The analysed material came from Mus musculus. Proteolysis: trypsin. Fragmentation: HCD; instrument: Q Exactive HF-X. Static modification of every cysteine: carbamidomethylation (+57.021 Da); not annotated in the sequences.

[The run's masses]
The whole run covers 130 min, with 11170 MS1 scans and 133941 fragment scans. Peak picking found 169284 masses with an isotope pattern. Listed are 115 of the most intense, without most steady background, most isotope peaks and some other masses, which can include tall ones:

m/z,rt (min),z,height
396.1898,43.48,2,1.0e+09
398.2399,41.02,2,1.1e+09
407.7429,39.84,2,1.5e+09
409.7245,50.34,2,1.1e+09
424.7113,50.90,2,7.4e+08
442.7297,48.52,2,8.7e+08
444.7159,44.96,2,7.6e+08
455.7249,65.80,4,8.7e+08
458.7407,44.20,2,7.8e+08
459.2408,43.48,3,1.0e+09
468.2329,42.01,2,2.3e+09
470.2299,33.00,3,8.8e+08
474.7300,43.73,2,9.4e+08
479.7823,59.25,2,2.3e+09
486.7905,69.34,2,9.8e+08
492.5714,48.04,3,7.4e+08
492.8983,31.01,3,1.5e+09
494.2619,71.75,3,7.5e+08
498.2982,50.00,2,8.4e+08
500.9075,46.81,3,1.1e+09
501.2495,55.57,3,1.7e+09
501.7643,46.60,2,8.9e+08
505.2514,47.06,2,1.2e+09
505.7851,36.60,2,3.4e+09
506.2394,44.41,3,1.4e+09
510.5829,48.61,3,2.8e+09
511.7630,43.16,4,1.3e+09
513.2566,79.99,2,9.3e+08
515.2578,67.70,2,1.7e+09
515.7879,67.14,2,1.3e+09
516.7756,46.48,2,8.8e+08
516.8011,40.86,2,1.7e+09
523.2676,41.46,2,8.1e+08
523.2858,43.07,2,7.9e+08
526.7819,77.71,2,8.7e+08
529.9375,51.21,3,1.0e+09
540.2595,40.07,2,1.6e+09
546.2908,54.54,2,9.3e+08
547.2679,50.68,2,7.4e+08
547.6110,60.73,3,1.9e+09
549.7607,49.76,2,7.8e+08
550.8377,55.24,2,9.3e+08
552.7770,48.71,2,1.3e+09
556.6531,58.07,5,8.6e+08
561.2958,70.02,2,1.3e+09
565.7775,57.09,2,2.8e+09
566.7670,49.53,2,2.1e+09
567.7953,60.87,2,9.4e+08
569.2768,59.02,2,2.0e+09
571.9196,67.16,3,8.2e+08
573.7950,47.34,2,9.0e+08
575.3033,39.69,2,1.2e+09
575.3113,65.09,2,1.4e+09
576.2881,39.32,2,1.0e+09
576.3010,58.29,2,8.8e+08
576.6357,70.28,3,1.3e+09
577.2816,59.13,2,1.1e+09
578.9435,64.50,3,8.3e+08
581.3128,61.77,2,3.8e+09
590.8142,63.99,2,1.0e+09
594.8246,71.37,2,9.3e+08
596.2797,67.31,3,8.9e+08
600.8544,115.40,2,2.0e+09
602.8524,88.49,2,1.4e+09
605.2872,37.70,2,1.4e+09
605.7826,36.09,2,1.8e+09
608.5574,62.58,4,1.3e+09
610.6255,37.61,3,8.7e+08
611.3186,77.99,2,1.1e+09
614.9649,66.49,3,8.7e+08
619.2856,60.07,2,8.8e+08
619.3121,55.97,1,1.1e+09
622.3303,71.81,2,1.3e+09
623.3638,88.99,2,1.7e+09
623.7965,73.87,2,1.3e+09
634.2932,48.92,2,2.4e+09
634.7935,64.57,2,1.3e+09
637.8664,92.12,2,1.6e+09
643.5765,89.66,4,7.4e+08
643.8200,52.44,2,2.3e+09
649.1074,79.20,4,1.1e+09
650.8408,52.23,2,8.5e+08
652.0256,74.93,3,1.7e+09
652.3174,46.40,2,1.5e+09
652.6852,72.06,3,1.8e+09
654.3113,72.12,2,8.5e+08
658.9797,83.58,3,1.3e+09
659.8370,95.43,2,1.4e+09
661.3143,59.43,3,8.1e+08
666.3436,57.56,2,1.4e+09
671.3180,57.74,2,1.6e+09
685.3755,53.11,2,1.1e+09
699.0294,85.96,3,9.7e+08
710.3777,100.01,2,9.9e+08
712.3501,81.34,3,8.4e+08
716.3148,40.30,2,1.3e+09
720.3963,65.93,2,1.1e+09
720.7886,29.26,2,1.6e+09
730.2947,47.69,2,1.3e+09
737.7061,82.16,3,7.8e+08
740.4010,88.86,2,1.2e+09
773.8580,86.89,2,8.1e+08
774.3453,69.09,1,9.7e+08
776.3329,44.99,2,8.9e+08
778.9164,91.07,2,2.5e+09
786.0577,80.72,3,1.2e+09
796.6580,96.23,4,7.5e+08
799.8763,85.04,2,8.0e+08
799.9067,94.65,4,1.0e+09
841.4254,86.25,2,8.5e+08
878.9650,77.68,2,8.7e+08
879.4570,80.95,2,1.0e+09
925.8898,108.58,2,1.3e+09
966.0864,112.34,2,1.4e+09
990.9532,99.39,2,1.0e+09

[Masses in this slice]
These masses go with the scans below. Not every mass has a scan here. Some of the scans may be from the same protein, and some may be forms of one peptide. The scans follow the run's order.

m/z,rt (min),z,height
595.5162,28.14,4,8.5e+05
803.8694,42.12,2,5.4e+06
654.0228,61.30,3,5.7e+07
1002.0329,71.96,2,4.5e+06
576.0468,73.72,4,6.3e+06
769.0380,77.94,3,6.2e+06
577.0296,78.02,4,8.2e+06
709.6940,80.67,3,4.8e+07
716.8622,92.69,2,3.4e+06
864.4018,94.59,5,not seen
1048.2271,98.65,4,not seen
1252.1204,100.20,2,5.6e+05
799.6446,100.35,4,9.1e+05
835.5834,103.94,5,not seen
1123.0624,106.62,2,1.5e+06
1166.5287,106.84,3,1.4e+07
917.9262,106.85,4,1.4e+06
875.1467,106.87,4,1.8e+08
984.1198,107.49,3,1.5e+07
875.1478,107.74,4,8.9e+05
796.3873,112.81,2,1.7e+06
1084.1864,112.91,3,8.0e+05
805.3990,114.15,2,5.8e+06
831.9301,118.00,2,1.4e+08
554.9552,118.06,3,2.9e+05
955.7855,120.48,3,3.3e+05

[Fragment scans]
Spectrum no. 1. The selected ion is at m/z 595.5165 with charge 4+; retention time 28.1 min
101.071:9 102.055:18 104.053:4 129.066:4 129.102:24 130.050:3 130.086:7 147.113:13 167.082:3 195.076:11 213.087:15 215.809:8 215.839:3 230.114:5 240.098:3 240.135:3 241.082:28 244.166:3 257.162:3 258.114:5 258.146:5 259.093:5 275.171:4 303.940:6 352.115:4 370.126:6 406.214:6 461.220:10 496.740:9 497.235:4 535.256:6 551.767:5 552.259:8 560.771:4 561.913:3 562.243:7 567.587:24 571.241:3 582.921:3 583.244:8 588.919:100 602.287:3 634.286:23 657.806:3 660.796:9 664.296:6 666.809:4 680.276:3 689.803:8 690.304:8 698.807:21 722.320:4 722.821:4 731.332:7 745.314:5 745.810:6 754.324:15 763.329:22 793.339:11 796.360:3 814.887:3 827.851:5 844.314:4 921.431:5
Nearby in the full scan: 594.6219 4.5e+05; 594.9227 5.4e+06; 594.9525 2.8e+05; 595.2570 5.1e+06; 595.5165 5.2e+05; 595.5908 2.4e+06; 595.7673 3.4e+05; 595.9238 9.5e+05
Peptide call: QKSDAEEDGVTGSQDEEDSKPK
Conf.: 90%
Lower-ranked matches: none close
Source protein: Calnexin (Canx, P35564)
Assignments: a1 at 101.071, imm(E) at 102.055, y1-H2O at 129.102, y1-NH3 at 130.086, y1 at 147.113, b4^2+ at 230.114, b2-NH3 at 240.135, y2 at 244.166, b2 at 257.162, y12^2+ at 660.796, y15^2+ at 796.360

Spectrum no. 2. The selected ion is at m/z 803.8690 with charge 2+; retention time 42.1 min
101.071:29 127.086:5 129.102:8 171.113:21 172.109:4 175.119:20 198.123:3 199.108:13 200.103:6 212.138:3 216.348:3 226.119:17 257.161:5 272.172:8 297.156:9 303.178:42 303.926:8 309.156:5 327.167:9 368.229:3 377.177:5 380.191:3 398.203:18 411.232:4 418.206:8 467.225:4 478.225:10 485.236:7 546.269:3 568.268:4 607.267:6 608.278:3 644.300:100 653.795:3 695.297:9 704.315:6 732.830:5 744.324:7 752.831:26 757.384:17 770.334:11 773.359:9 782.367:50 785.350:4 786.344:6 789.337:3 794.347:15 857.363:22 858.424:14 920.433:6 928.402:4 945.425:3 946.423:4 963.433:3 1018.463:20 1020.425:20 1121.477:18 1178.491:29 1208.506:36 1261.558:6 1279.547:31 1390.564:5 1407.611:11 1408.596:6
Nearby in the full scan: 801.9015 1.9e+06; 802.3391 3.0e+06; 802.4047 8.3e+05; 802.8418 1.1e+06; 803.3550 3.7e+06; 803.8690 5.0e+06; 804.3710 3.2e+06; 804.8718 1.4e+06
Peptide call: (carb)-VGTKCCTLPEDQR
Conf.: 85%
Lower-ranked matches: something unlisted (15%)
Source protein: Albumin (Alb, P07724)
Assignments: imm(Q) at 101.071, a2 at 172.109, y1 at 175.119, b2 at 200.103, y2 at 303.178, b4-H2O at 411.232, y3 at 418.206, y5 at 644.300, y10^2+ at 653.795, y11^2+ at 704.315, y12^2+ at 732.830, y6 at 757.384, y7 at 858.424, b8-H2O at 945.425, b8-NH3 at 946.423, b8 at 963.433, y8 at 1018.463, y9 at 1178.491, y11 at 1407.611

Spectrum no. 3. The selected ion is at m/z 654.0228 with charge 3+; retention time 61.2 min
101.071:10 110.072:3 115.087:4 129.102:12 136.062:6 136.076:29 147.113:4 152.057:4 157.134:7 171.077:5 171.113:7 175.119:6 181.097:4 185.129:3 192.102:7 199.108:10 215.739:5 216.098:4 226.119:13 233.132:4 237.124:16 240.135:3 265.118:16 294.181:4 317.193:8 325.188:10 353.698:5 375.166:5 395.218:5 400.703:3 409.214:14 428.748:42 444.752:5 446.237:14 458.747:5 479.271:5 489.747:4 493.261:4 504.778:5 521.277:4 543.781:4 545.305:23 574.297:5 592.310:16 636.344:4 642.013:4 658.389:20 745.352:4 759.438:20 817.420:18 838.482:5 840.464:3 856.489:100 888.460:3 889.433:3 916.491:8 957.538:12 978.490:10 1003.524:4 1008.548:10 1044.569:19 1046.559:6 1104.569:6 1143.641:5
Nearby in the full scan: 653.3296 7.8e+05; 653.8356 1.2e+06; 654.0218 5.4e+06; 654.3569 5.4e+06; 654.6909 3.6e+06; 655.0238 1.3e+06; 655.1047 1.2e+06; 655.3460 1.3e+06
Peptide call: YTQKAPQVSTPTLVEAAR
Conf.: 99%
Lower-ranked matches: none close
Source protein: Albumin (Alb, P07724)
Assignments: imm(Q) at 101.071, imm(Y) at 136.076, int. TP-CO at 171.113, y1 at 175.119, int. TP-H2O at 181.097, int. TP at 199.108, int. PQ at 226.119, a2 at 237.124, b2 at 265.118, y3 at 317.193, int. PQV at 325.188, b3-H2O at 375.166, b7-NH3^2+ at 400.703, b7^2+ at 409.214, y8^2+ at 428.748, y4 at 446.237, b8^2+ at 458.747, y9^2+ at 479.271, b9-H2O^2+ at 493.261, b4 at 521.277, b10-H2O^2+ at 543.781, y5 at 545.305, b5-H2O at 574.297, b5 at 592.310, y6 at 658.389, y7 at 759.438, b7 at 817.420, y8-H2O at 838.482, y8 at 856.489, b8 at 916.491, y9 at 957.538, b9 at 1003.524, y10 at 1044.569, b10 at 1104.569, y11 at 1143.641

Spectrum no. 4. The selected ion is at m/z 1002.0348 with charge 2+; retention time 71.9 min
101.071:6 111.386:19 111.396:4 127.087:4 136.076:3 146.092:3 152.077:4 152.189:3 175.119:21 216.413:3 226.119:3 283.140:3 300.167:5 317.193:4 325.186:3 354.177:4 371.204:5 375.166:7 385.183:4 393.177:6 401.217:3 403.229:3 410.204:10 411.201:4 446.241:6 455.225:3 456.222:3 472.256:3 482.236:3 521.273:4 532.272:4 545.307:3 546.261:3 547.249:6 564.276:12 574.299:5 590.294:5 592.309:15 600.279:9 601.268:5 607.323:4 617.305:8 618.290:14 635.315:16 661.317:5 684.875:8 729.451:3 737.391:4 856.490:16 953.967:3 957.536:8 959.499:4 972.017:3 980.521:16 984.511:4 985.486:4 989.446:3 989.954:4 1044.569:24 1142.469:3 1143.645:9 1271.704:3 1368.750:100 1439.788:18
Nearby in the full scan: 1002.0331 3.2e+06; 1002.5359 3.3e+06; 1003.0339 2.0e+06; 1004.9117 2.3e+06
Relative to scan 3, this peptide measures about 43.01 Da heavier. The peaks in common include scan 3's y1, y3, y4, y5, y8, y9, y10 and y11. Shifted by that mass: that scan's b4 to 564.276, b5 to 635.315, b8 to 959.499.
Peptide call: YTQK(carb)APQVSTPTLVEAAR
Conf.: 90%
Lower-ranked matches: none close
Source protein: Albumin (Alb, P07724)
Assignments: imm(Q) at 101.071, imm(Y) at 136.076, y1 at 175.119, int. PQ at 226.119, y3-NH3 at 300.167, y3 at 317.193, int. PQV at 325.186, int. QK(carb)A at 371.204, b3-H2O at 375.166, b3 at 393.177, int. TQK(carb) at 401.217, y4 at 446.241, int. TQK(carb)A at 472.256, y5 at 545.307, b4-H2O at 546.261, b4-NH3 at 547.249, b4 at 564.276, b10^2+ at 574.299, a5 at 607.323, b5-H2O at 617.305, b5-NH3 at 618.290, b5 at 635.315, y13^2+ at 684.875, y8 at 856.490, y9 at 957.536, b8 at 959.499, y10 at 1044.569, y11 at 1143.645, y12 at 1271.704, y13 at 1368.750, y14 at 1439.788

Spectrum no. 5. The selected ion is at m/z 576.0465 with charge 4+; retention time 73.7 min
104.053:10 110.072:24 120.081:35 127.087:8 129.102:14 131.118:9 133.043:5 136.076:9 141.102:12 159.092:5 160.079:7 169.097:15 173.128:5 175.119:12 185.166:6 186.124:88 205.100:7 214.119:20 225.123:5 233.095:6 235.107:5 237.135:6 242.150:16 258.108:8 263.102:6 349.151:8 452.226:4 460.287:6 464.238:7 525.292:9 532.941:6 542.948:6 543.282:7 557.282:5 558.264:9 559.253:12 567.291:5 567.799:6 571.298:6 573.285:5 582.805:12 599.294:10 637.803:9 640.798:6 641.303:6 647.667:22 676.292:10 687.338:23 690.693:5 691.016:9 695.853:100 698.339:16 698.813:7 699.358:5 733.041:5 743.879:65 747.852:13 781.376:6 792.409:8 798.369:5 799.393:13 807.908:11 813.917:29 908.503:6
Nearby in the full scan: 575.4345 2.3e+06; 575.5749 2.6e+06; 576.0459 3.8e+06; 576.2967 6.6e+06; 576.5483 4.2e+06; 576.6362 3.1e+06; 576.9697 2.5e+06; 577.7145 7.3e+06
Peptide call: NVFSNLHVPEDRPGWHGAIR
Conf.: 90%
Lower-ranked matches: none close
Source protein: Polypeptide N-acetylgalactosaminyltransferase 4 (Galnt4, O08832)
Assignments: imm(H) at 110.072, imm(F) at 120.081, imm(W) at 159.092, y1 at 175.119, a2 at 186.124, b2 at 214.119, int. FS at 235.107, int. HV at 237.135, int. GAI at 242.150, int. FSN at 349.151, int. SNLH at 452.226, y12^3+ at 464.238, y9^2+ at 525.292, y14^3+ at 542.948, y14^3+ isotope at 543.282, y10^2+ at 582.805, y17^3+ at 647.667, y12-NH3^2+ at 687.338, y12^2+ at 695.853, y14^2+ at 813.917

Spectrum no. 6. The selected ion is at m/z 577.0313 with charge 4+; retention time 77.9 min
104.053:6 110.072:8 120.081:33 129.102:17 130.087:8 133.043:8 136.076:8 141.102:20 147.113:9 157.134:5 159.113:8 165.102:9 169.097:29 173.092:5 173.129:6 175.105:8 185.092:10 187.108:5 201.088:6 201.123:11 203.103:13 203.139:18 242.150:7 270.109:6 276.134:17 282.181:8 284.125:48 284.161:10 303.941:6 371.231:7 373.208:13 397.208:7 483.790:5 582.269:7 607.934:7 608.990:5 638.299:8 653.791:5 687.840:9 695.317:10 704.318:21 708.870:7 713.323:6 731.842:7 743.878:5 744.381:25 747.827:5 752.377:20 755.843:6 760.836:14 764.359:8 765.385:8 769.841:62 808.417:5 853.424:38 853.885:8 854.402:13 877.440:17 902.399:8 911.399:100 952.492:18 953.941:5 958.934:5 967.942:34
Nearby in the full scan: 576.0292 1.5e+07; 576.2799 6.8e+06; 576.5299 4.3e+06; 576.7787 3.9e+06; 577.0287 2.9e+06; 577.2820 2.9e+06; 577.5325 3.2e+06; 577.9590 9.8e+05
Peptide call: KAHCLSEVEHDTMPADLPAIA
Conf.: 90%
Lower-ranked matches: none close
Source protein: Albumin (Alb, P07724)
Assignments: imm(M) at 104.053, imm(H) at 110.072, imm(C(cam)) at 133.043, y2 at 203.139, b7^3+ at 276.134, int. LPA at 282.181, int. PAD at 284.125, y4 at 371.231, int. PADL at 397.208, b16^3+ at 607.934, b11^2+ at 653.791, b12-H2O^2+ at 695.317, b12^2+ at 704.318, b13-H2O^2+ at 760.836, b13^2+ at 769.841, b15^2+ at 853.885, b16-H2O^2+ at 902.399, b16^2+ at 911.399, b17-H2O^2+ at 958.934, b17^2+ at 967.942

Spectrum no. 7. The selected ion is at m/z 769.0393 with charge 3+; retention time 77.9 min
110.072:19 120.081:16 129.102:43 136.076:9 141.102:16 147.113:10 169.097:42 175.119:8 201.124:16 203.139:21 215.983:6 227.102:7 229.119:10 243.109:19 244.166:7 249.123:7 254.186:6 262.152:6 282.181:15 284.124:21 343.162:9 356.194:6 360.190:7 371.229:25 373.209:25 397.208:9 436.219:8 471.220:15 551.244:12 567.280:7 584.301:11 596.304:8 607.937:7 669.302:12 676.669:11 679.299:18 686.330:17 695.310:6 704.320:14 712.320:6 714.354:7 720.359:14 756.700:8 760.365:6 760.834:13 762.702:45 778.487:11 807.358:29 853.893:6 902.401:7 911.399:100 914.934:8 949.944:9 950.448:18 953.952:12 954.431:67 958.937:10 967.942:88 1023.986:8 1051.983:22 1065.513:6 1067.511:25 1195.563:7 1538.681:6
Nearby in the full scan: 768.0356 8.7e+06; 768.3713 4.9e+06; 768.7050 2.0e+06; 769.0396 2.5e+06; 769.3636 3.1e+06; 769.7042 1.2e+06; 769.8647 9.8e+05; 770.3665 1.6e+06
The same neutral mass as scan 6, at another charge and at about the same time. Recurring here: scan 6's b12^2+, b15^2+, b16^2+, b17^2+, y2 and y4.
Peptide call: KAHCLSEVEHDTMPADLPAIA
Conf.: 90%
Lower-ranked matches: none close
Source protein: Albumin (Alb, P07724)
Assignments: imm(H) at 110.072, y2 at 203.139, int. LPA at 282.181, int. PAD at 284.124, y4 at 371.229, int. PADL at 397.208, b12-H2O^2+ at 695.310, b12^2+ at 704.320, b13-H2O^2+ at 760.834, b15^2+ at 853.893, b16-H2O^2+ at 902.401, b16^2+ at 911.399, b17-H2O^2+ at 958.937, b17^2+ at 967.942, b19^2+ at 1051.983, b13 at 1538.681

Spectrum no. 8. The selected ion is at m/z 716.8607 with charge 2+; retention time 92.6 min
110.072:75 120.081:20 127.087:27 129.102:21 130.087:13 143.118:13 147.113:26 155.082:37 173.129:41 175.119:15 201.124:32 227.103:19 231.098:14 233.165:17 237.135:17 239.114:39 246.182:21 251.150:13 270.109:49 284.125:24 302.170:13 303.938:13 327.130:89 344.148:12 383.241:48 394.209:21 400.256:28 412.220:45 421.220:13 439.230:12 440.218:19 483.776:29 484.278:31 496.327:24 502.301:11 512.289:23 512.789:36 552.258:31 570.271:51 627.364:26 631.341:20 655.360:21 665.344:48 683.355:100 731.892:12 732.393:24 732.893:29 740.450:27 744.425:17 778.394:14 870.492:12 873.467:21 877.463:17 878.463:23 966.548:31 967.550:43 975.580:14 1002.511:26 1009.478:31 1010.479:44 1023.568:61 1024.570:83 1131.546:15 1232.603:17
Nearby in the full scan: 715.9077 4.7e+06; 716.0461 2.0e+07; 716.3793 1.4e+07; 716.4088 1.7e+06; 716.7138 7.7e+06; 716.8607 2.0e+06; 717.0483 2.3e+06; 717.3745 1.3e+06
Peptide call: SLTEEEIEDVLR
Conf.: 90%
Lower-ranked matches: none close
Source protein: Arylamine N-acetyltransferase 2 (Nat2, P50295)
Assignments: a2 at 173.129, y1 at 175.119, b2 at 201.124, b3 at 302.170, y4 at 502.301, y5 at 631.341, y6 at 744.425, y7 at 873.467, y8 at 1002.511, y9 at 1131.546, y10 at 1232.603
Looks chimeric with: HTVTMIPGDGIGPELMLHVK [z=3] - y1 at 147.113, b2 at 239.114, y2 at 246.182, y3 at 383.241, b4 at 439.230, y4 at 496.327, b5 at 570.271, y5 at 627.364, b6 at 683.355, y6 at 740.450, y8 at 966.548, b10 at 1009.478, y9 at 1023.568

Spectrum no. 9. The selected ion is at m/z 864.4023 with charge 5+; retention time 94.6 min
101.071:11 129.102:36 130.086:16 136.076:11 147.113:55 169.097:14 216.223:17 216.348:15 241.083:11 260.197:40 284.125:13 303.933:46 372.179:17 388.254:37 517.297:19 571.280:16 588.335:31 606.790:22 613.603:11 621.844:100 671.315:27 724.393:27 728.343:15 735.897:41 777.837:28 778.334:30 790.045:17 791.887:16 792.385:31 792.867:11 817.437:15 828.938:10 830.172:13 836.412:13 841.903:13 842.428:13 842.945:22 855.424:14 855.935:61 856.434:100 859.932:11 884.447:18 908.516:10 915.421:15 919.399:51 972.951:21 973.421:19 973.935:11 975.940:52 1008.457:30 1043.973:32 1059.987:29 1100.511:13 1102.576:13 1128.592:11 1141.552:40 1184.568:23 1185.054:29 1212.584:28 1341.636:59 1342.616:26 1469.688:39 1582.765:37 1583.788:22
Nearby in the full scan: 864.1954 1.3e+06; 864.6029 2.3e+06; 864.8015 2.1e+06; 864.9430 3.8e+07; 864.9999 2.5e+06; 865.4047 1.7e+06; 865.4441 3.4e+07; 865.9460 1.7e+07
Peptide call: KAHCLSEVEHDTM(ox)PADLPAIAADFVEDQEVCKNYAEAK
Conf.: 90%
Lower-ranked matches: none close
Source protein: Albumin (Alb, P07724)
Assignments: imm(Q) at 101.071, y1-H2O at 129.102, y1-NH3 at 130.086, imm(Y) at 136.076, y1 at 147.113, int. PAD at 284.125, b13^2+ at 777.837, b13^2+ isotope at 778.334, y21^3+ at 790.045, y14^2+ at 841.903, y15^2+ at 915.421, b16^2+ at 919.399, y16^2+ at 972.951, b17^2+ at 975.940, y17^2+ at 1008.457, y18^2+ at 1043.973, b19^2+ at 1059.987, y19^2+ at 1100.511, y21^2+ at 1184.568

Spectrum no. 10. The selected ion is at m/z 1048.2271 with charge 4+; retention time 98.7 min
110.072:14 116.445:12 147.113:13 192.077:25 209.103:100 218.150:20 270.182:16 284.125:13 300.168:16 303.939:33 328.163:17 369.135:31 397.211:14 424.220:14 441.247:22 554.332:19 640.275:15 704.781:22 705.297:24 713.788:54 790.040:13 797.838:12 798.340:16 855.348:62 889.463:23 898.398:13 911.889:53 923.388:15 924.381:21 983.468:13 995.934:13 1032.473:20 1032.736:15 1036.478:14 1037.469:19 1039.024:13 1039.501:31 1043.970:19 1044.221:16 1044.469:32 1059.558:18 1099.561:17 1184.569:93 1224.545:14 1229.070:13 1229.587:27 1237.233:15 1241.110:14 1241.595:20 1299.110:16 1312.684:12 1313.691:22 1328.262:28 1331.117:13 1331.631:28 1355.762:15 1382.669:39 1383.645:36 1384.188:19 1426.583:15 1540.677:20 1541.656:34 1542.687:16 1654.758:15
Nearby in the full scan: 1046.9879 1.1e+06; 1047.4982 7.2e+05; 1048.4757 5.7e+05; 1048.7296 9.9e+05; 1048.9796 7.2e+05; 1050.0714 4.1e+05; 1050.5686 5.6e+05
Compared with scan 9, the neutral mass is about 128.10 Da lighter. The peaks in common include scan 9's y1, y18^2+, y21^2+ and y21^3+. Moved by the same mass, divided by the ion's charge: that scan's b13^2+ to 713.788 (b12^2+ here), b16^2+ to 855.348 (b15^2+ here), b17^2+ to 911.889 (b16^2+ here), b19^2+ to 995.934 (b18^2+ here).
Peptide call: AHCLSEVEHDTM(ox)PADLPAIAADFVEDQEVCKNYAEAK
Conf.: 90%
Lower-ranked matches: none close
Source protein: Albumin (Alb, P07724)
Assignments: imm(H) at 110.072, y1 at 147.113, b2 at 209.103, y2 at 218.150, int. PAD at 284.125, b3 at 369.135, int. PADL at 397.211, b11^2+ at 640.275, b12-H2O^2+ at 704.781, b12^2+ at 713.788, y21^3+ at 790.040, b14^2+ at 797.838, b14^2+ isotope at 798.340, b15^2+ at 855.348, b16^2+ at 911.889, y8 at 983.468, b18^2+ at 995.934, y18^2+ at 1043.970, y18^2+ isotope at 1044.469, y21^2+ at 1184.569, y22^2+ at 1241.110, y25^2+ at 1382.669, b12 at 1426.583

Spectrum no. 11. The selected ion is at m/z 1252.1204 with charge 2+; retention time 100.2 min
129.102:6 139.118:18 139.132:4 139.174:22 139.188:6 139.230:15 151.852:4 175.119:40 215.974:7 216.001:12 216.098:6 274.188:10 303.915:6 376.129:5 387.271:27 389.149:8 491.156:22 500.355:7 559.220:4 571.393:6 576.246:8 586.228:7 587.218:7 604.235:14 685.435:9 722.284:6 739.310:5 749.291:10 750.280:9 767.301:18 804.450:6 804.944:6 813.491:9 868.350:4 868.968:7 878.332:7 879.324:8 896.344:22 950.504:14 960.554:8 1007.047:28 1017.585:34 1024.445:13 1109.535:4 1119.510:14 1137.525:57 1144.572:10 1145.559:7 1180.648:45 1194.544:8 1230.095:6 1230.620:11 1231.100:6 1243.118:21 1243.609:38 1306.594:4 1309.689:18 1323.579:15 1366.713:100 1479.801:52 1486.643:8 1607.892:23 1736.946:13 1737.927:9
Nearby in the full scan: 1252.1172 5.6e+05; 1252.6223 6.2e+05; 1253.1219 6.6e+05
Peptide call: TNCDLYEKLGEYGFQNAILVR
Conf.: 99%
Lower-ranked matches: none close
Source protein: Albumin (Alb, P07724)
Assignments: y1 at 175.119, b2 at 216.098, y2 at 274.188, b3 at 376.129, y3 at 387.271, int. CDL at 389.149, b4 at 491.156, y4 at 500.355, y5 at 571.393, a5 at 576.246, b5-H2O at 586.228, b5-NH3 at 587.218, b5 at 604.235, y6 at 685.435, a6 at 739.310, b6-H2O at 749.291, b6-NH3 at 750.280, b6 at 767.301, y14^2+ at 804.450, y14^2+ isotope at 804.944, y7 at 813.491, a7 at 868.350, y15^2+ at 868.968, b7-H2O at 878.332, b7-NH3 at 879.324, b7 at 896.344, y16^2+ at 950.504, y8 at 960.554, y17^2+ at 1007.047, y9 at 1017.585, b8 at 1024.445, a9 at 1109.535, b9-H2O at 1119.510, b9 at 1137.525, y19^2+ at 1144.572, y10 at 1180.648, b10 at 1194.544, p-H2O^2+ at 1243.118, p-NH3^2+ at 1243.609, y11 at 1309.689, b11 at 1323.579, y12 at 1366.713, y13 at 1479.801, b12 at 1486.643, y14 at 1607.892, y15 at 1736.946

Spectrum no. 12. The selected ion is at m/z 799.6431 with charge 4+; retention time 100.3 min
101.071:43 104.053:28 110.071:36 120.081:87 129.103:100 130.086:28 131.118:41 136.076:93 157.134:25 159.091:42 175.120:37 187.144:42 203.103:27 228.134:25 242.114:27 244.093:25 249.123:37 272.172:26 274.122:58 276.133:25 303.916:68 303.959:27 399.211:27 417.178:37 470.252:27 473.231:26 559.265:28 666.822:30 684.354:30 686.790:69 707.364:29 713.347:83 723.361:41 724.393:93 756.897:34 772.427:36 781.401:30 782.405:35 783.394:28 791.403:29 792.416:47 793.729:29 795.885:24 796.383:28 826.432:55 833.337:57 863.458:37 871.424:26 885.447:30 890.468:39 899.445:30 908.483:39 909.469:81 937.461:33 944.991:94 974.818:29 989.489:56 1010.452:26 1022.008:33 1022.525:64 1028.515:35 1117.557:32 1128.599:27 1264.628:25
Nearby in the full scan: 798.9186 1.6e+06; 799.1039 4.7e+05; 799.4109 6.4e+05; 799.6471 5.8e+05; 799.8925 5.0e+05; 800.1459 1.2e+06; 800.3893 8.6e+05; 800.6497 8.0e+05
Peptide call: ICNLTRPQEGYLMVQQFQYLGWASHR
Conf.: 90%
Lower-ranked matches: none close
Source protein: Receptor-type tyrosine-protein phosphatase kappa (Ptprk, P35822)
Assignments: imm(Q) at 101.071, imm(M) at 104.053, imm(H) at 110.071, imm(F) at 120.081, imm(Y) at 136.076, imm(W) at 159.091, y1 at 175.120, b2 at 274.122, y3 at 399.211, y4 at 470.252, b11^2+ at 666.822, y6 at 713.347, b12^2+ at 723.361, y7 at 826.432, y24^3+ at 974.818, y8 at 989.489, y9 at 1117.557, y10 at 1264.628

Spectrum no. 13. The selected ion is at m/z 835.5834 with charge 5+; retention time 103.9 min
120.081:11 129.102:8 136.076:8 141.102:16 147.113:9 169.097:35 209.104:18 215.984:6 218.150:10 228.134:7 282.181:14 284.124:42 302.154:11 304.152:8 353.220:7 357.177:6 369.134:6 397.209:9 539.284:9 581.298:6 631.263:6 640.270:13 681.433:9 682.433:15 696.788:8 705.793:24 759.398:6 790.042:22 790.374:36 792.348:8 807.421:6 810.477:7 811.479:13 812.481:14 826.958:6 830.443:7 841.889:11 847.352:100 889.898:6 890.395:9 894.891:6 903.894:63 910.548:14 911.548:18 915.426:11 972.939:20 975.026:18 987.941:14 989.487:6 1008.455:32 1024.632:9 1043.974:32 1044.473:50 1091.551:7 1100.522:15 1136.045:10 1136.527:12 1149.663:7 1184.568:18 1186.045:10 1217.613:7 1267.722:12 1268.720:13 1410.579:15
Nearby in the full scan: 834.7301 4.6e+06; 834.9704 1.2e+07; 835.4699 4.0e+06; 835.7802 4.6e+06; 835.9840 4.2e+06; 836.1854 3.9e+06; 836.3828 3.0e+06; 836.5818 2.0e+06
Against scan 10, this peptide measures about 16.00 Da lighter. Recurring here: that scan's b2, b3, b11^2+, y1, y2, y18^2+, y21^2+ and y21^3+. Shifted by that mass, divided by the ion's charge: scan 10's b12 to 1410.579, b12^2+ to 705.793, b15^2+ to 847.352, b16^2+ to 903.894, b18^2+ to 987.941.
Peptide call: AHCLSEVEHDTMPADLPAIAADFVEDQEVCKNYAEAK
Conf.: 90%
Lower-ranked matches: none close
Source protein: Albumin (Alb, P07724)
Assignments: imm(F) at 120.081, y1-H2O at 129.102, imm(Y) at 136.076, int. PA-CO at 141.102, y1 at 147.113, int. PA at 169.097, b2 at 209.104, y2 at 218.150, int. LPA at 282.181, int. PAD at 284.124, int. PAIA at 353.220, int. QEV at 357.177, b3 at 369.134, int. PADL at 397.209, int. PAIAAD at 539.284, y5 at 581.298, b11-H2O^2+ at 631.263, b11^2+ at 640.270, b12-H2O^2+ at 696.788, b12^2+ at 705.793, y21^3+ at 790.042, y21^3+ isotope at 790.374, y13^2+ at 792.348, y14^2+ at 841.889, b15^2+ at 847.352, b16-H2O^2+ at 894.891, b16^2+ at 903.894, y15^2+ at 915.426, y16^2+ at 972.939, b18^2+ at 987.941, y17^2+ at 1008.455, y18^2+ at 1043.974, b19^2+ at 1044.473, y19^2+ at 1100.522, y20^2+ at 1136.045, y21^2+ at 1184.568, b12 at 1410.579

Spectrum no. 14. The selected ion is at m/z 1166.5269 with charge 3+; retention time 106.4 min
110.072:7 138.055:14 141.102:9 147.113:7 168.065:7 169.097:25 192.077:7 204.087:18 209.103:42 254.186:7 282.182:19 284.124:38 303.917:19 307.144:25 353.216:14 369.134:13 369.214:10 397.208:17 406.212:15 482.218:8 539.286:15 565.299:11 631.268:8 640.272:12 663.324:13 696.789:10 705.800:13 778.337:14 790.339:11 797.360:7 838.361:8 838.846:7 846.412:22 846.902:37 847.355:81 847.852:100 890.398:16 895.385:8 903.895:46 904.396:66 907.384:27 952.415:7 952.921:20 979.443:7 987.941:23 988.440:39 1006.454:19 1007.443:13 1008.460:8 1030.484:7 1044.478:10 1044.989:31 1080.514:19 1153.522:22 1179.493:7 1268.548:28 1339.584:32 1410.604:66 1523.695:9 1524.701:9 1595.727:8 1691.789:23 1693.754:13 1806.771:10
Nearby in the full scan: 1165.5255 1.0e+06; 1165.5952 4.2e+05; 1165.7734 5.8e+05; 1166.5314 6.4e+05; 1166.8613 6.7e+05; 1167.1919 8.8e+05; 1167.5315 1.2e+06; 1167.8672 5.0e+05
Compared with scan 13, this peptide measures about 676.32 Da lighter. Recurring here: scan 13's b3, b11^2+, b12^2+, b15^2+, b16^2+, b18^2+, b19^2+ and y1. Moved by the same mass, divided by the ion's charge: that scan's y21^2+ to 846.412 (y15^2+ here).
Peptide call: AHCLSEVEHDTMPADLPAIAADFVEDQEVCK
Conf.: 99%
Lower-ranked matches: none close
Source protein: Albumin (Alb, P07724)
Assignments: imm(H) at 110.072, int. PA-CO at 141.102, y1 at 147.113, int. PA at 169.097, b2 at 209.103, int. LPA at 282.182, int. PAD at 284.124, y2 at 307.144, int. PAIA at 353.216, b3 at 369.134, int. PADL at 397.208, y3 at 406.212, b4 at 482.218, int. PAIAAD at 539.286, int. PADLPA at 565.299, b11-H2O^2+ at 631.268, b11^2+ at 640.272, b12-H2O^2+ at 696.789, b12^2+ at 705.800, y6 at 778.337, b7 at 797.360, y15^2+ at 846.412, b15^2+ at 847.355, b15^2+ isotope at 847.852, b16^2+ at 903.895, b16^2+ isotope at 904.396, y7 at 907.384, b17^2+ at 952.415, b18^2+ at 987.941, y8-H2O at 988.440, y8 at 1006.454, b19^2+ at 1044.478, y9 at 1153.522, y10 at 1268.548, y11 at 1339.584, y13 at 1523.695, y13 isotope at 1524.701, y15 at 1691.789, b16 at 1806.771

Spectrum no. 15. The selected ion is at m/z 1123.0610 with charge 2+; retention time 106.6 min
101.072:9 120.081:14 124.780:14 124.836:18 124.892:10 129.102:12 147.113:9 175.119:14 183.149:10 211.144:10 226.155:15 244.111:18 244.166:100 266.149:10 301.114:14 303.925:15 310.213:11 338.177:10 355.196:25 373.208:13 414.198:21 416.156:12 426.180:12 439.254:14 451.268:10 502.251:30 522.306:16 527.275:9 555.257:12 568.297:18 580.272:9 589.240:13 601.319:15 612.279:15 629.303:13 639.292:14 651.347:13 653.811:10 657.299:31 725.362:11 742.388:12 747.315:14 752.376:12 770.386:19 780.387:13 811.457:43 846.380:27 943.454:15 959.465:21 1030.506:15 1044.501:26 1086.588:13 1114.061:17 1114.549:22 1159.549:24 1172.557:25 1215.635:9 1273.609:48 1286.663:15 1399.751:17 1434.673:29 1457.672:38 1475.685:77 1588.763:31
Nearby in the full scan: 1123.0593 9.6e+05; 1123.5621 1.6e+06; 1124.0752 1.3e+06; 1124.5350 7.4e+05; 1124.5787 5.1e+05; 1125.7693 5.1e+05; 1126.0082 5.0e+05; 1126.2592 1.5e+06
Peptide call: PPACYGTVLAEFQPLVEEPK
Conf.: 99%
Lower-ranked matches: none close
Source protein: Albumin (Alb, P07724)
Assignments: imm(Q) at 101.072, imm(F) at 120.081, y1-H2O at 129.102, y1 at 147.113, int. PL-CO at 183.149, int. PL at 211.144, y2-H2O at 226.155, y2 at 244.166, b3 at 266.149, int. PLV at 310.213, y3-H2O at 355.196, y3 at 373.208, b4 at 426.180, int. PLVE at 439.254, y4 at 502.251, int. PLVEE at 568.297, b5 at 589.240, y5 at 601.319, b7 at 747.315, y7 at 811.457, b8 at 846.380, b9 at 959.465, b10 at 1030.506, y9 at 1086.588, p-H2O^2+ at 1114.061, p-NH3^2+ at 1114.549, b11 at 1159.549, y10 at 1215.635, y11 at 1286.663, y12 at 1399.751, b13 at 1434.673

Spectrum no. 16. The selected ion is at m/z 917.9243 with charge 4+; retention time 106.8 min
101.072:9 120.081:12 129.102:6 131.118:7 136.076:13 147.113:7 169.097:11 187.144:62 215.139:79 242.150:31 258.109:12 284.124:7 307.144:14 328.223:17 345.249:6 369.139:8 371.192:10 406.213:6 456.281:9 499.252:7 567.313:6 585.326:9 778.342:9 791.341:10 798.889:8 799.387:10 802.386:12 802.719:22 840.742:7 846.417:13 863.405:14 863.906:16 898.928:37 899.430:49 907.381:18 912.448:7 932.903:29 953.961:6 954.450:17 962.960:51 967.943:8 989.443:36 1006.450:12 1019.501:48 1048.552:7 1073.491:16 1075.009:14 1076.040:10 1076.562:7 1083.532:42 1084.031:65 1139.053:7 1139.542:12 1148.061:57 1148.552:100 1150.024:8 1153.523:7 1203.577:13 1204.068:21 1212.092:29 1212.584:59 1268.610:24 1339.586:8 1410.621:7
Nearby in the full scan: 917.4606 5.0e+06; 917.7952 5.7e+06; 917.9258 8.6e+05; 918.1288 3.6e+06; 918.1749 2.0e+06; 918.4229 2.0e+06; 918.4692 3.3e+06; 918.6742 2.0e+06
Peptide call: no confident match

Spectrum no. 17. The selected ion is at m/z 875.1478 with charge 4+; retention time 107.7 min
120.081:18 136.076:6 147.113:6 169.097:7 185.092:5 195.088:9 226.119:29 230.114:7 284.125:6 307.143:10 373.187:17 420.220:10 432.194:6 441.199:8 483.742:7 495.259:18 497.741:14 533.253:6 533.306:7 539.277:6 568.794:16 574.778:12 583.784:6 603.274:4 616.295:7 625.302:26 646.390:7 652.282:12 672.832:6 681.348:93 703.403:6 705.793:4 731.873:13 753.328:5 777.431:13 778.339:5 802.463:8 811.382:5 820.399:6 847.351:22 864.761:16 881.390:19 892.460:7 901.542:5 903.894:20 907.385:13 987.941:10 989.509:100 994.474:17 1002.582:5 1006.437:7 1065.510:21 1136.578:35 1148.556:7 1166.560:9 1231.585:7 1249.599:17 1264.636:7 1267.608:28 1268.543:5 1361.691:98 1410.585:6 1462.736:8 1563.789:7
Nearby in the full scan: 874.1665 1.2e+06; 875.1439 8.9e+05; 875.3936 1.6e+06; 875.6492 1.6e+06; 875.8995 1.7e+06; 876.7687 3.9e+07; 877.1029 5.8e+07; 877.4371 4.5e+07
The same neutral mass as scan 14, in a different charge state. Shared peaks include that scan's b15^2+, b16^2+, b18^2+, y1, y2, y6, y7 and y10.
Peptide call: AHCLSEVEHDTMPADLPAIAADFVEDQEVCK
Conf.: 90%
Lower-ranked matches: none close
Source protein: Albumin (Alb, P07724)
Assignments: imm(F) at 120.081, y1 at 147.113, y2 at 307.143, b12^2+ at 705.793, y6 at 778.339, b15^2+ at 847.351, b16^2+ at 903.894, y7 at 907.385, b18^2+ at 987.941, y10 at 1268.543, b12 at 1410.585
Looks chimeric with: SVFHFMGTSTFSEYTVVADISVAK [z=3] - y7 at 703.403, y8 at 802.463, y9 at 901.542, y10 at 1002.582

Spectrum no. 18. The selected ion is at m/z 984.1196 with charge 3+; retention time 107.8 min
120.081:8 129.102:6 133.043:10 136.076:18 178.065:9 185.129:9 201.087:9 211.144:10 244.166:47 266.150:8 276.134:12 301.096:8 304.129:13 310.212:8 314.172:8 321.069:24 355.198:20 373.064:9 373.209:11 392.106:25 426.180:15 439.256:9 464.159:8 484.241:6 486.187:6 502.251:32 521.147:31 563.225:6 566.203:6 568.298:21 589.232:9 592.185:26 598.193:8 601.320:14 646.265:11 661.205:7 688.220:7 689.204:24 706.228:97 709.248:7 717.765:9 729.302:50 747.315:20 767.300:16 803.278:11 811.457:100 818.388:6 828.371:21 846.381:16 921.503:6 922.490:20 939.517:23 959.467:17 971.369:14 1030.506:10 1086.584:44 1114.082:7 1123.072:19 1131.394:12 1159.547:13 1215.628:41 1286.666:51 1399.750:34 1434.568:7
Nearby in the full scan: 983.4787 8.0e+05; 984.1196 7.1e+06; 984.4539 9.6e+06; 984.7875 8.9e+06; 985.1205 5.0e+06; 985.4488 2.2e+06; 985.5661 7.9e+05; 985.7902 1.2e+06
Compared with scan 15, the neutral mass is about 705.23 Da heavier. Shared peaks include that scan's y3, y4, y5, y7, y9, y10, y11 and y12. Moved by the same mass: that scan's b3 to 971.369 (b9 here), b4 to 1131.394 (b10 here).
Peptide call: CCAEANPPACYGTVLAEFQPLVEEPK
Conf.: 99%
Lower-ranked matches: none close
Source protein: Albumin (Alb, P07724)
Assignments: imm(F) at 120.081, y1-H2O at 129.102, a1 at 133.043, imm(Y) at 136.076, int. LA at 185.129, int. AE at 201.087, int. PL at 211.144, y2 at 244.166, int. PPA at 266.150, int. FQ at 276.134, int. PLV at 310.212, int. LAE at 314.172, b2 at 321.069, y3-H2O at 355.198, y3 at 373.209, b3 at 392.106, int. PPAC at 426.180, int. PLVE at 439.256, y4-H2O at 484.241, y4 at 502.251, b4 at 521.147, int. PLVEE at 568.298, b5 at 592.185, y5 at 601.320, int. PPACYG at 646.265, b6-H2O at 688.220, b6-NH3 at 689.204, b6 at 706.228, b7 at 803.278, y7 at 811.457, y8-H2O at 921.503, y8-NH3 at 922.490, y8 at 939.517, b9 at 971.369, y9 at 1086.584, y20^2+ at 1123.072, b10 at 1131.394, y10 at 1215.628, y11 at 1286.666, y12 at 1399.750

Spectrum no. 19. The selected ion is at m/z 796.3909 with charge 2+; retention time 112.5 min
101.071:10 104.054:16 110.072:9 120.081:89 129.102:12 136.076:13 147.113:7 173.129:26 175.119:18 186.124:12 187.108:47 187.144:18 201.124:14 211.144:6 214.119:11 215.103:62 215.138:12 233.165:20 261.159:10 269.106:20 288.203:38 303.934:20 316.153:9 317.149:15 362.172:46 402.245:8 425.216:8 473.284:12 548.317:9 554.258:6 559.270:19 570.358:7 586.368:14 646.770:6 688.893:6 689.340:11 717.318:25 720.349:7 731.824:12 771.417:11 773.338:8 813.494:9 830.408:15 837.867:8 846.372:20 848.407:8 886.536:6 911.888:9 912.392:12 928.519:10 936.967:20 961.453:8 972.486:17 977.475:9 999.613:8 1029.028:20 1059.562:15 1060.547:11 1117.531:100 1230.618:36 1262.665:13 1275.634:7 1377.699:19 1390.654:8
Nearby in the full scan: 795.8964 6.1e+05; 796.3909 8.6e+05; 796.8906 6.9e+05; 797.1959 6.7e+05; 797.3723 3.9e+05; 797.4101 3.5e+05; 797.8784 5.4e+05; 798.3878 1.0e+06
Peptide call: DVFLGT(-h2o)FLYEYSR
Conf.: 85%
Lower-ranked matches: something unlisted (15%)
Source protein: Albumin (Alb, P07724)
Assignments: imm(F) at 120.081, imm(Y) at 136.076, y1 at 175.119, a2 at 187.108, b2 at 215.103, int. FL-CO at 233.165, int. FL at 261.159, b3 at 362.172, y3 at 425.216, y4 at 554.258, y9^2+ at 559.270, y11^2+ at 689.340, y5 at 717.318, y6 at 830.408, y7 at 977.475, y9 at 1117.531, y10 at 1230.618

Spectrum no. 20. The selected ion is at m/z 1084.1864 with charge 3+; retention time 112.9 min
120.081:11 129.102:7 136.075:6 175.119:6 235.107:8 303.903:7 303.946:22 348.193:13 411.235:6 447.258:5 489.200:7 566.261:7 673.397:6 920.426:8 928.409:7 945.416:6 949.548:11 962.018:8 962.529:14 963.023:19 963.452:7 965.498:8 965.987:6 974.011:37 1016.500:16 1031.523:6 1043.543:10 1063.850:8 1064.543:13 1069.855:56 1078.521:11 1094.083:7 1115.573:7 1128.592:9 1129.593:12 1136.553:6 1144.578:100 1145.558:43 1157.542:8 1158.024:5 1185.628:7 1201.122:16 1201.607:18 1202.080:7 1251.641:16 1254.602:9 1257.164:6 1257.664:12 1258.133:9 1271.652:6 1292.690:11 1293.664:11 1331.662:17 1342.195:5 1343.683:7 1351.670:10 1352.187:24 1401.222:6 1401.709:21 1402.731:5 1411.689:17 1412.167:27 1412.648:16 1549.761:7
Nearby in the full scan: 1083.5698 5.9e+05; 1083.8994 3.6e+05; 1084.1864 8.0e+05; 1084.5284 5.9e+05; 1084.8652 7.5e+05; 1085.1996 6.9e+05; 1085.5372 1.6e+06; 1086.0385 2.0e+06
Peptide call: (carb)-VGTKCCTLPEDQRLPCVEDYLSAILNR
Conf.: 20%
Lower-ranked matches: VGTK(carb)CCTLPEDQRLPCVEDYLSAILNR (15%); something unlisted (65%)
Same sequence; the site is what is uncertain.
Source protein: Albumin (Alb, P07724), if the peptide is right
Assignments for the first candidate: imm(Y) at 136.075, y1 at 175.119, b4-H2O at 411.235, y6 at 673.397, b8-H2O at 945.416, y8 at 949.548, b8 at 963.452, y16-NH3^2+ at 965.498, y16^2+ at 974.011, y17^2+ at 1031.523, p-NH3^3+ at 1078.521, y19^2+ at 1144.578, y20^2+ at 1201.122, y21^2+ at 1251.641, y11 at 1292.690, y22^2+ at 1331.662, y23^2+ at 1411.689, y13 at 1549.761

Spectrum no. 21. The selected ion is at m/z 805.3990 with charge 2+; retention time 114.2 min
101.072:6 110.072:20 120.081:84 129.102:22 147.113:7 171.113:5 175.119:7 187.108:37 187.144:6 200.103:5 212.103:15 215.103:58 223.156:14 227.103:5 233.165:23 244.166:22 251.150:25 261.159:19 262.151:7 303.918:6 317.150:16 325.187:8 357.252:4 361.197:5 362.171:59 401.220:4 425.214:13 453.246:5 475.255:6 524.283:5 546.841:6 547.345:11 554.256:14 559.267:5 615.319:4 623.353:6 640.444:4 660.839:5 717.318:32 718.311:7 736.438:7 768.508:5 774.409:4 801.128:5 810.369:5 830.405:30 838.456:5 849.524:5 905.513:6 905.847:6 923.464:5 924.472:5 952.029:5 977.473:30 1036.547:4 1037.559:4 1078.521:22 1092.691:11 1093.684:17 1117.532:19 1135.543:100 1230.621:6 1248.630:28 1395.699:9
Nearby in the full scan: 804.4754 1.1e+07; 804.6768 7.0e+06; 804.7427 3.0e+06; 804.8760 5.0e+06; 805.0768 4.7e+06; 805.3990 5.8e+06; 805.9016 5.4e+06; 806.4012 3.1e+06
Against scan 19, this peptide measures about 18.02 Da heavier. The peaks in common include that scan's b2, b3, y1, y3, y4, y5, y6 and y7. Shifted by that mass: that scan's y9 to 1135.543, y10 to 1248.630.
Peptide call: DVFLGTFLYEYSR
Conf.: 99%
Lower-ranked matches: none close
Source protein: Albumin (Alb, P07724)
Assignments: imm(F) at 120.081, int. LG at 171.113, y1 at 175.119, a2 at 187.108, b2 at 215.103, int. FL-CO at 233.165, int. FL at 261.159, y2 at 262.151, b3 at 362.171, y3 at 425.214, b4 at 475.255, y4 at 554.256, y9-H2O^2+ at 559.267, b6-H2O at 615.319, y5 at 717.318, y6 at 830.405, y7 at 977.473, y8 at 1078.521, y9-H2O at 1117.532, y9 at 1135.543, y10-H2O at 1230.621, y10 at 1248.630, y11 at 1395.699

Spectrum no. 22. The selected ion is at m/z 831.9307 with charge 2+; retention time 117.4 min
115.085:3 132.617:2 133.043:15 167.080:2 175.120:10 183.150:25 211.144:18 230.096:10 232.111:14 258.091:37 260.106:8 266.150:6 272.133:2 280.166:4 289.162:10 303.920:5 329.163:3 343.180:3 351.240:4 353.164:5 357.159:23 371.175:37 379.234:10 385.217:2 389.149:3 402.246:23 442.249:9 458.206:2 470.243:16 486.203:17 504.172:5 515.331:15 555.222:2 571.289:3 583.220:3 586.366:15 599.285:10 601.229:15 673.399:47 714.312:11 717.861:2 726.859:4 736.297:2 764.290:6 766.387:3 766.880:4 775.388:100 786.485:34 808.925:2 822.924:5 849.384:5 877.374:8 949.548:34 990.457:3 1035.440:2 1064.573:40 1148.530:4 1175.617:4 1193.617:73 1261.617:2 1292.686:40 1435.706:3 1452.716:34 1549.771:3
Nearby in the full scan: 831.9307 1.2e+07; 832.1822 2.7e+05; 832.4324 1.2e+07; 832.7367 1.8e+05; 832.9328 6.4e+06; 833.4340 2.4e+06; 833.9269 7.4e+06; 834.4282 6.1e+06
Peptide call: LPCVEDYLSAILNR
Conf.: 99%
Lower-ranked matches: none close
Source protein: Albumin (Alb, P07724)
Assignments: imm(C(cam)) at 133.043, y1 at 175.120, a2 at 183.150, b2 at 211.144, int. PC-CO at 230.096, int. CV-CO at 232.111, int. PC at 258.091, int. CV at 260.106, y2-NH3 at 272.133, y2 at 289.162, a3 at 343.180, b3-H2O at 353.164, int. PCV at 357.159, b3 at 371.175, y3-NH3 at 385.217, int. CVE at 389.149, y3 at 402.246, a4 at 442.249, b4 at 470.243, int. PCVE at 486.203, y4 at 515.331, a5 at 571.289, y5 at 586.366, b5 at 599.285, int. PCVED at 601.229, y6 at 673.399, b6 at 714.312, y12-H2O^2+ at 717.861, y12^2+ at 726.859, int. PCVEDY at 764.290, y13-H2O^2+ at 766.387, y13-NH3^2+ at 766.880, y13^2+ at 775.388, y7 at 786.485, p-H2O^2+ at 822.924, a7 at 849.384, b7 at 877.374, y8 at 949.548, b8 at 990.457, y9 at 1064.573, b10 at 1148.530, y10-H2O at 1175.617, y10 at 1193.617, b11 at 1261.617, y11 at 1292.686, y12 at 1452.716, y13 at 1549.771

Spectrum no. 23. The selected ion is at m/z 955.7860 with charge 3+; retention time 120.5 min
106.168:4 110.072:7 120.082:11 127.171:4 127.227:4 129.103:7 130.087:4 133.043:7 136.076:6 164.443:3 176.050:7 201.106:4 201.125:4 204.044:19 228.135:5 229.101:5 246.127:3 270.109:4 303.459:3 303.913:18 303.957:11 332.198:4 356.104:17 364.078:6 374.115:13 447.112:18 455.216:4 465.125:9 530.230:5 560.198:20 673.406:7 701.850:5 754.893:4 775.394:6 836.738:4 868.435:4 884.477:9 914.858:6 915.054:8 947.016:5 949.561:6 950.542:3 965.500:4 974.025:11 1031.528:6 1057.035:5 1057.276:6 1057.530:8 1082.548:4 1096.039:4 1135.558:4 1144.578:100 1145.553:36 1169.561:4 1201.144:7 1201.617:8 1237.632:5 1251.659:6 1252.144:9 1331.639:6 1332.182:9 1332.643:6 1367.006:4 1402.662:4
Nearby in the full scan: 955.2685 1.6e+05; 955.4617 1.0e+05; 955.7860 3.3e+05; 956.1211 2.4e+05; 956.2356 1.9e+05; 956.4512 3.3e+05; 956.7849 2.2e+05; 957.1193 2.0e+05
Peptide call: (carb)-CCTLPEDQRLPCVEDYLSAILNR
Conf.: 40%
Lower-ranked matches: something unlisted (60%)
Source protein: Albumin (Alb, P07724), if the peptide is right
Assignments: imm(C(cam)) at 133.043, imm(Y) at 136.076, a1 at 176.050, int. LS at 201.125, b1 at 204.044, int. LN at 228.135, b2 at 364.078, b3-H2O at 447.112, int. LPED at 455.216, b3 at 465.125, b4-H2O at 560.198, y6 at 673.406, y13^2+ at 775.394, y8 at 949.561, y16-NH3^2+ at 965.500, y16^2+ at 974.025, y17^2+ at 1031.528, y18^2+ at 1096.039, y19-H2O^2+ at 1135.558, y19^2+ at 1144.578, y20^2+ at 1201.144, y21^2+ at 1251.659, y22^2+ at 1331.639

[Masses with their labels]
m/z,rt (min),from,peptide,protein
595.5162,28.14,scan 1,QKSDAEEDGVTGSQDEEDSKPK,Canx
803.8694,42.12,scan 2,(carb)-VGTKCCTLPEDQR,Alb
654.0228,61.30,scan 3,YTQKAPQVSTPTLVEAAR,Alb
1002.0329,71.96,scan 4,YTQK(carb)APQVSTPTLVEAAR,Alb
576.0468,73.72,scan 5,NVFSNLHVPEDRPGWHGAIR,Galnt4
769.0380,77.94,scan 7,KAHCLSEVEHDTMPADLPAIA,Alb
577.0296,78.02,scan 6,KAHCLSEVEHDTMPADLPAIA,Alb
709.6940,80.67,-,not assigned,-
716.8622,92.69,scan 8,SLTEEEIEDVLR,Nat2
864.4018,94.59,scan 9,KAHCLSEVEHDTM(ox)PADLPAIAADFVEDQEVCKNYAEAK,Alb
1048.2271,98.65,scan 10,AHCLSEVEHDTM(ox)PADLPAIAADFVEDQEVCKNYAEAK,Alb
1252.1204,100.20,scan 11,TNCDLYEKLGEYGFQNAILVR,Alb
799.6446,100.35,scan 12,ICNLTRPQEGYLMVQQFQYLGWASHR,Ptprk
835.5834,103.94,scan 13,AHCLSEVEHDTMPADLPAIAADFVEDQEVCKNYAEAK,Alb
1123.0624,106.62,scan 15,PPACYGTVLAEFQPLVEEPK,Alb
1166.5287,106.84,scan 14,AHCLSEVEHDTMPADLPAIAADFVEDQEVCK,Alb
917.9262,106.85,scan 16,not assigned,-
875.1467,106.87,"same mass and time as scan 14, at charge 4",AHCLSEVEHDTMPADLPAIAADFVEDQEVCK,Alb
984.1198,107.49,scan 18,CCAEANPPACYGTVLAEFQPLVEEPK,Alb
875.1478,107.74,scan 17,AHCLSEVEHDTMPADLPAIAADFVEDQEVCK,Alb
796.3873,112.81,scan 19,DVFLGT(-h2o)FLYEYSR,Alb
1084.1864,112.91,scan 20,(carb)-VGTKCCTLPEDQRLPCVEDYLSAILNR (only a guess),"Alb, if the peptide is right"
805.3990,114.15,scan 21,DVFLGTFLYEYSR,Alb
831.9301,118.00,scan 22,LPCVEDYLSAILNR,Alb
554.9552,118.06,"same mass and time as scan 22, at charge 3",LPCVEDYLSAILNR,Alb
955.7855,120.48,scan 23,(carb)-CCTLPEDQRLPCVEDYLSAILNR (only a guess),"Alb, if the peptide is right"

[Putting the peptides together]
- Scans 2, 3, 4, 6, 7, 9, 10, 11, 13, 14, 15, 17, 18, 19, 21 and 22: 11 peptides of Albumin (Alb, P07724). These scans cover residues 310-360, 384-409, 414-452 and 457-483 of its 608 residues. Scans 20 and 23 may belong here too.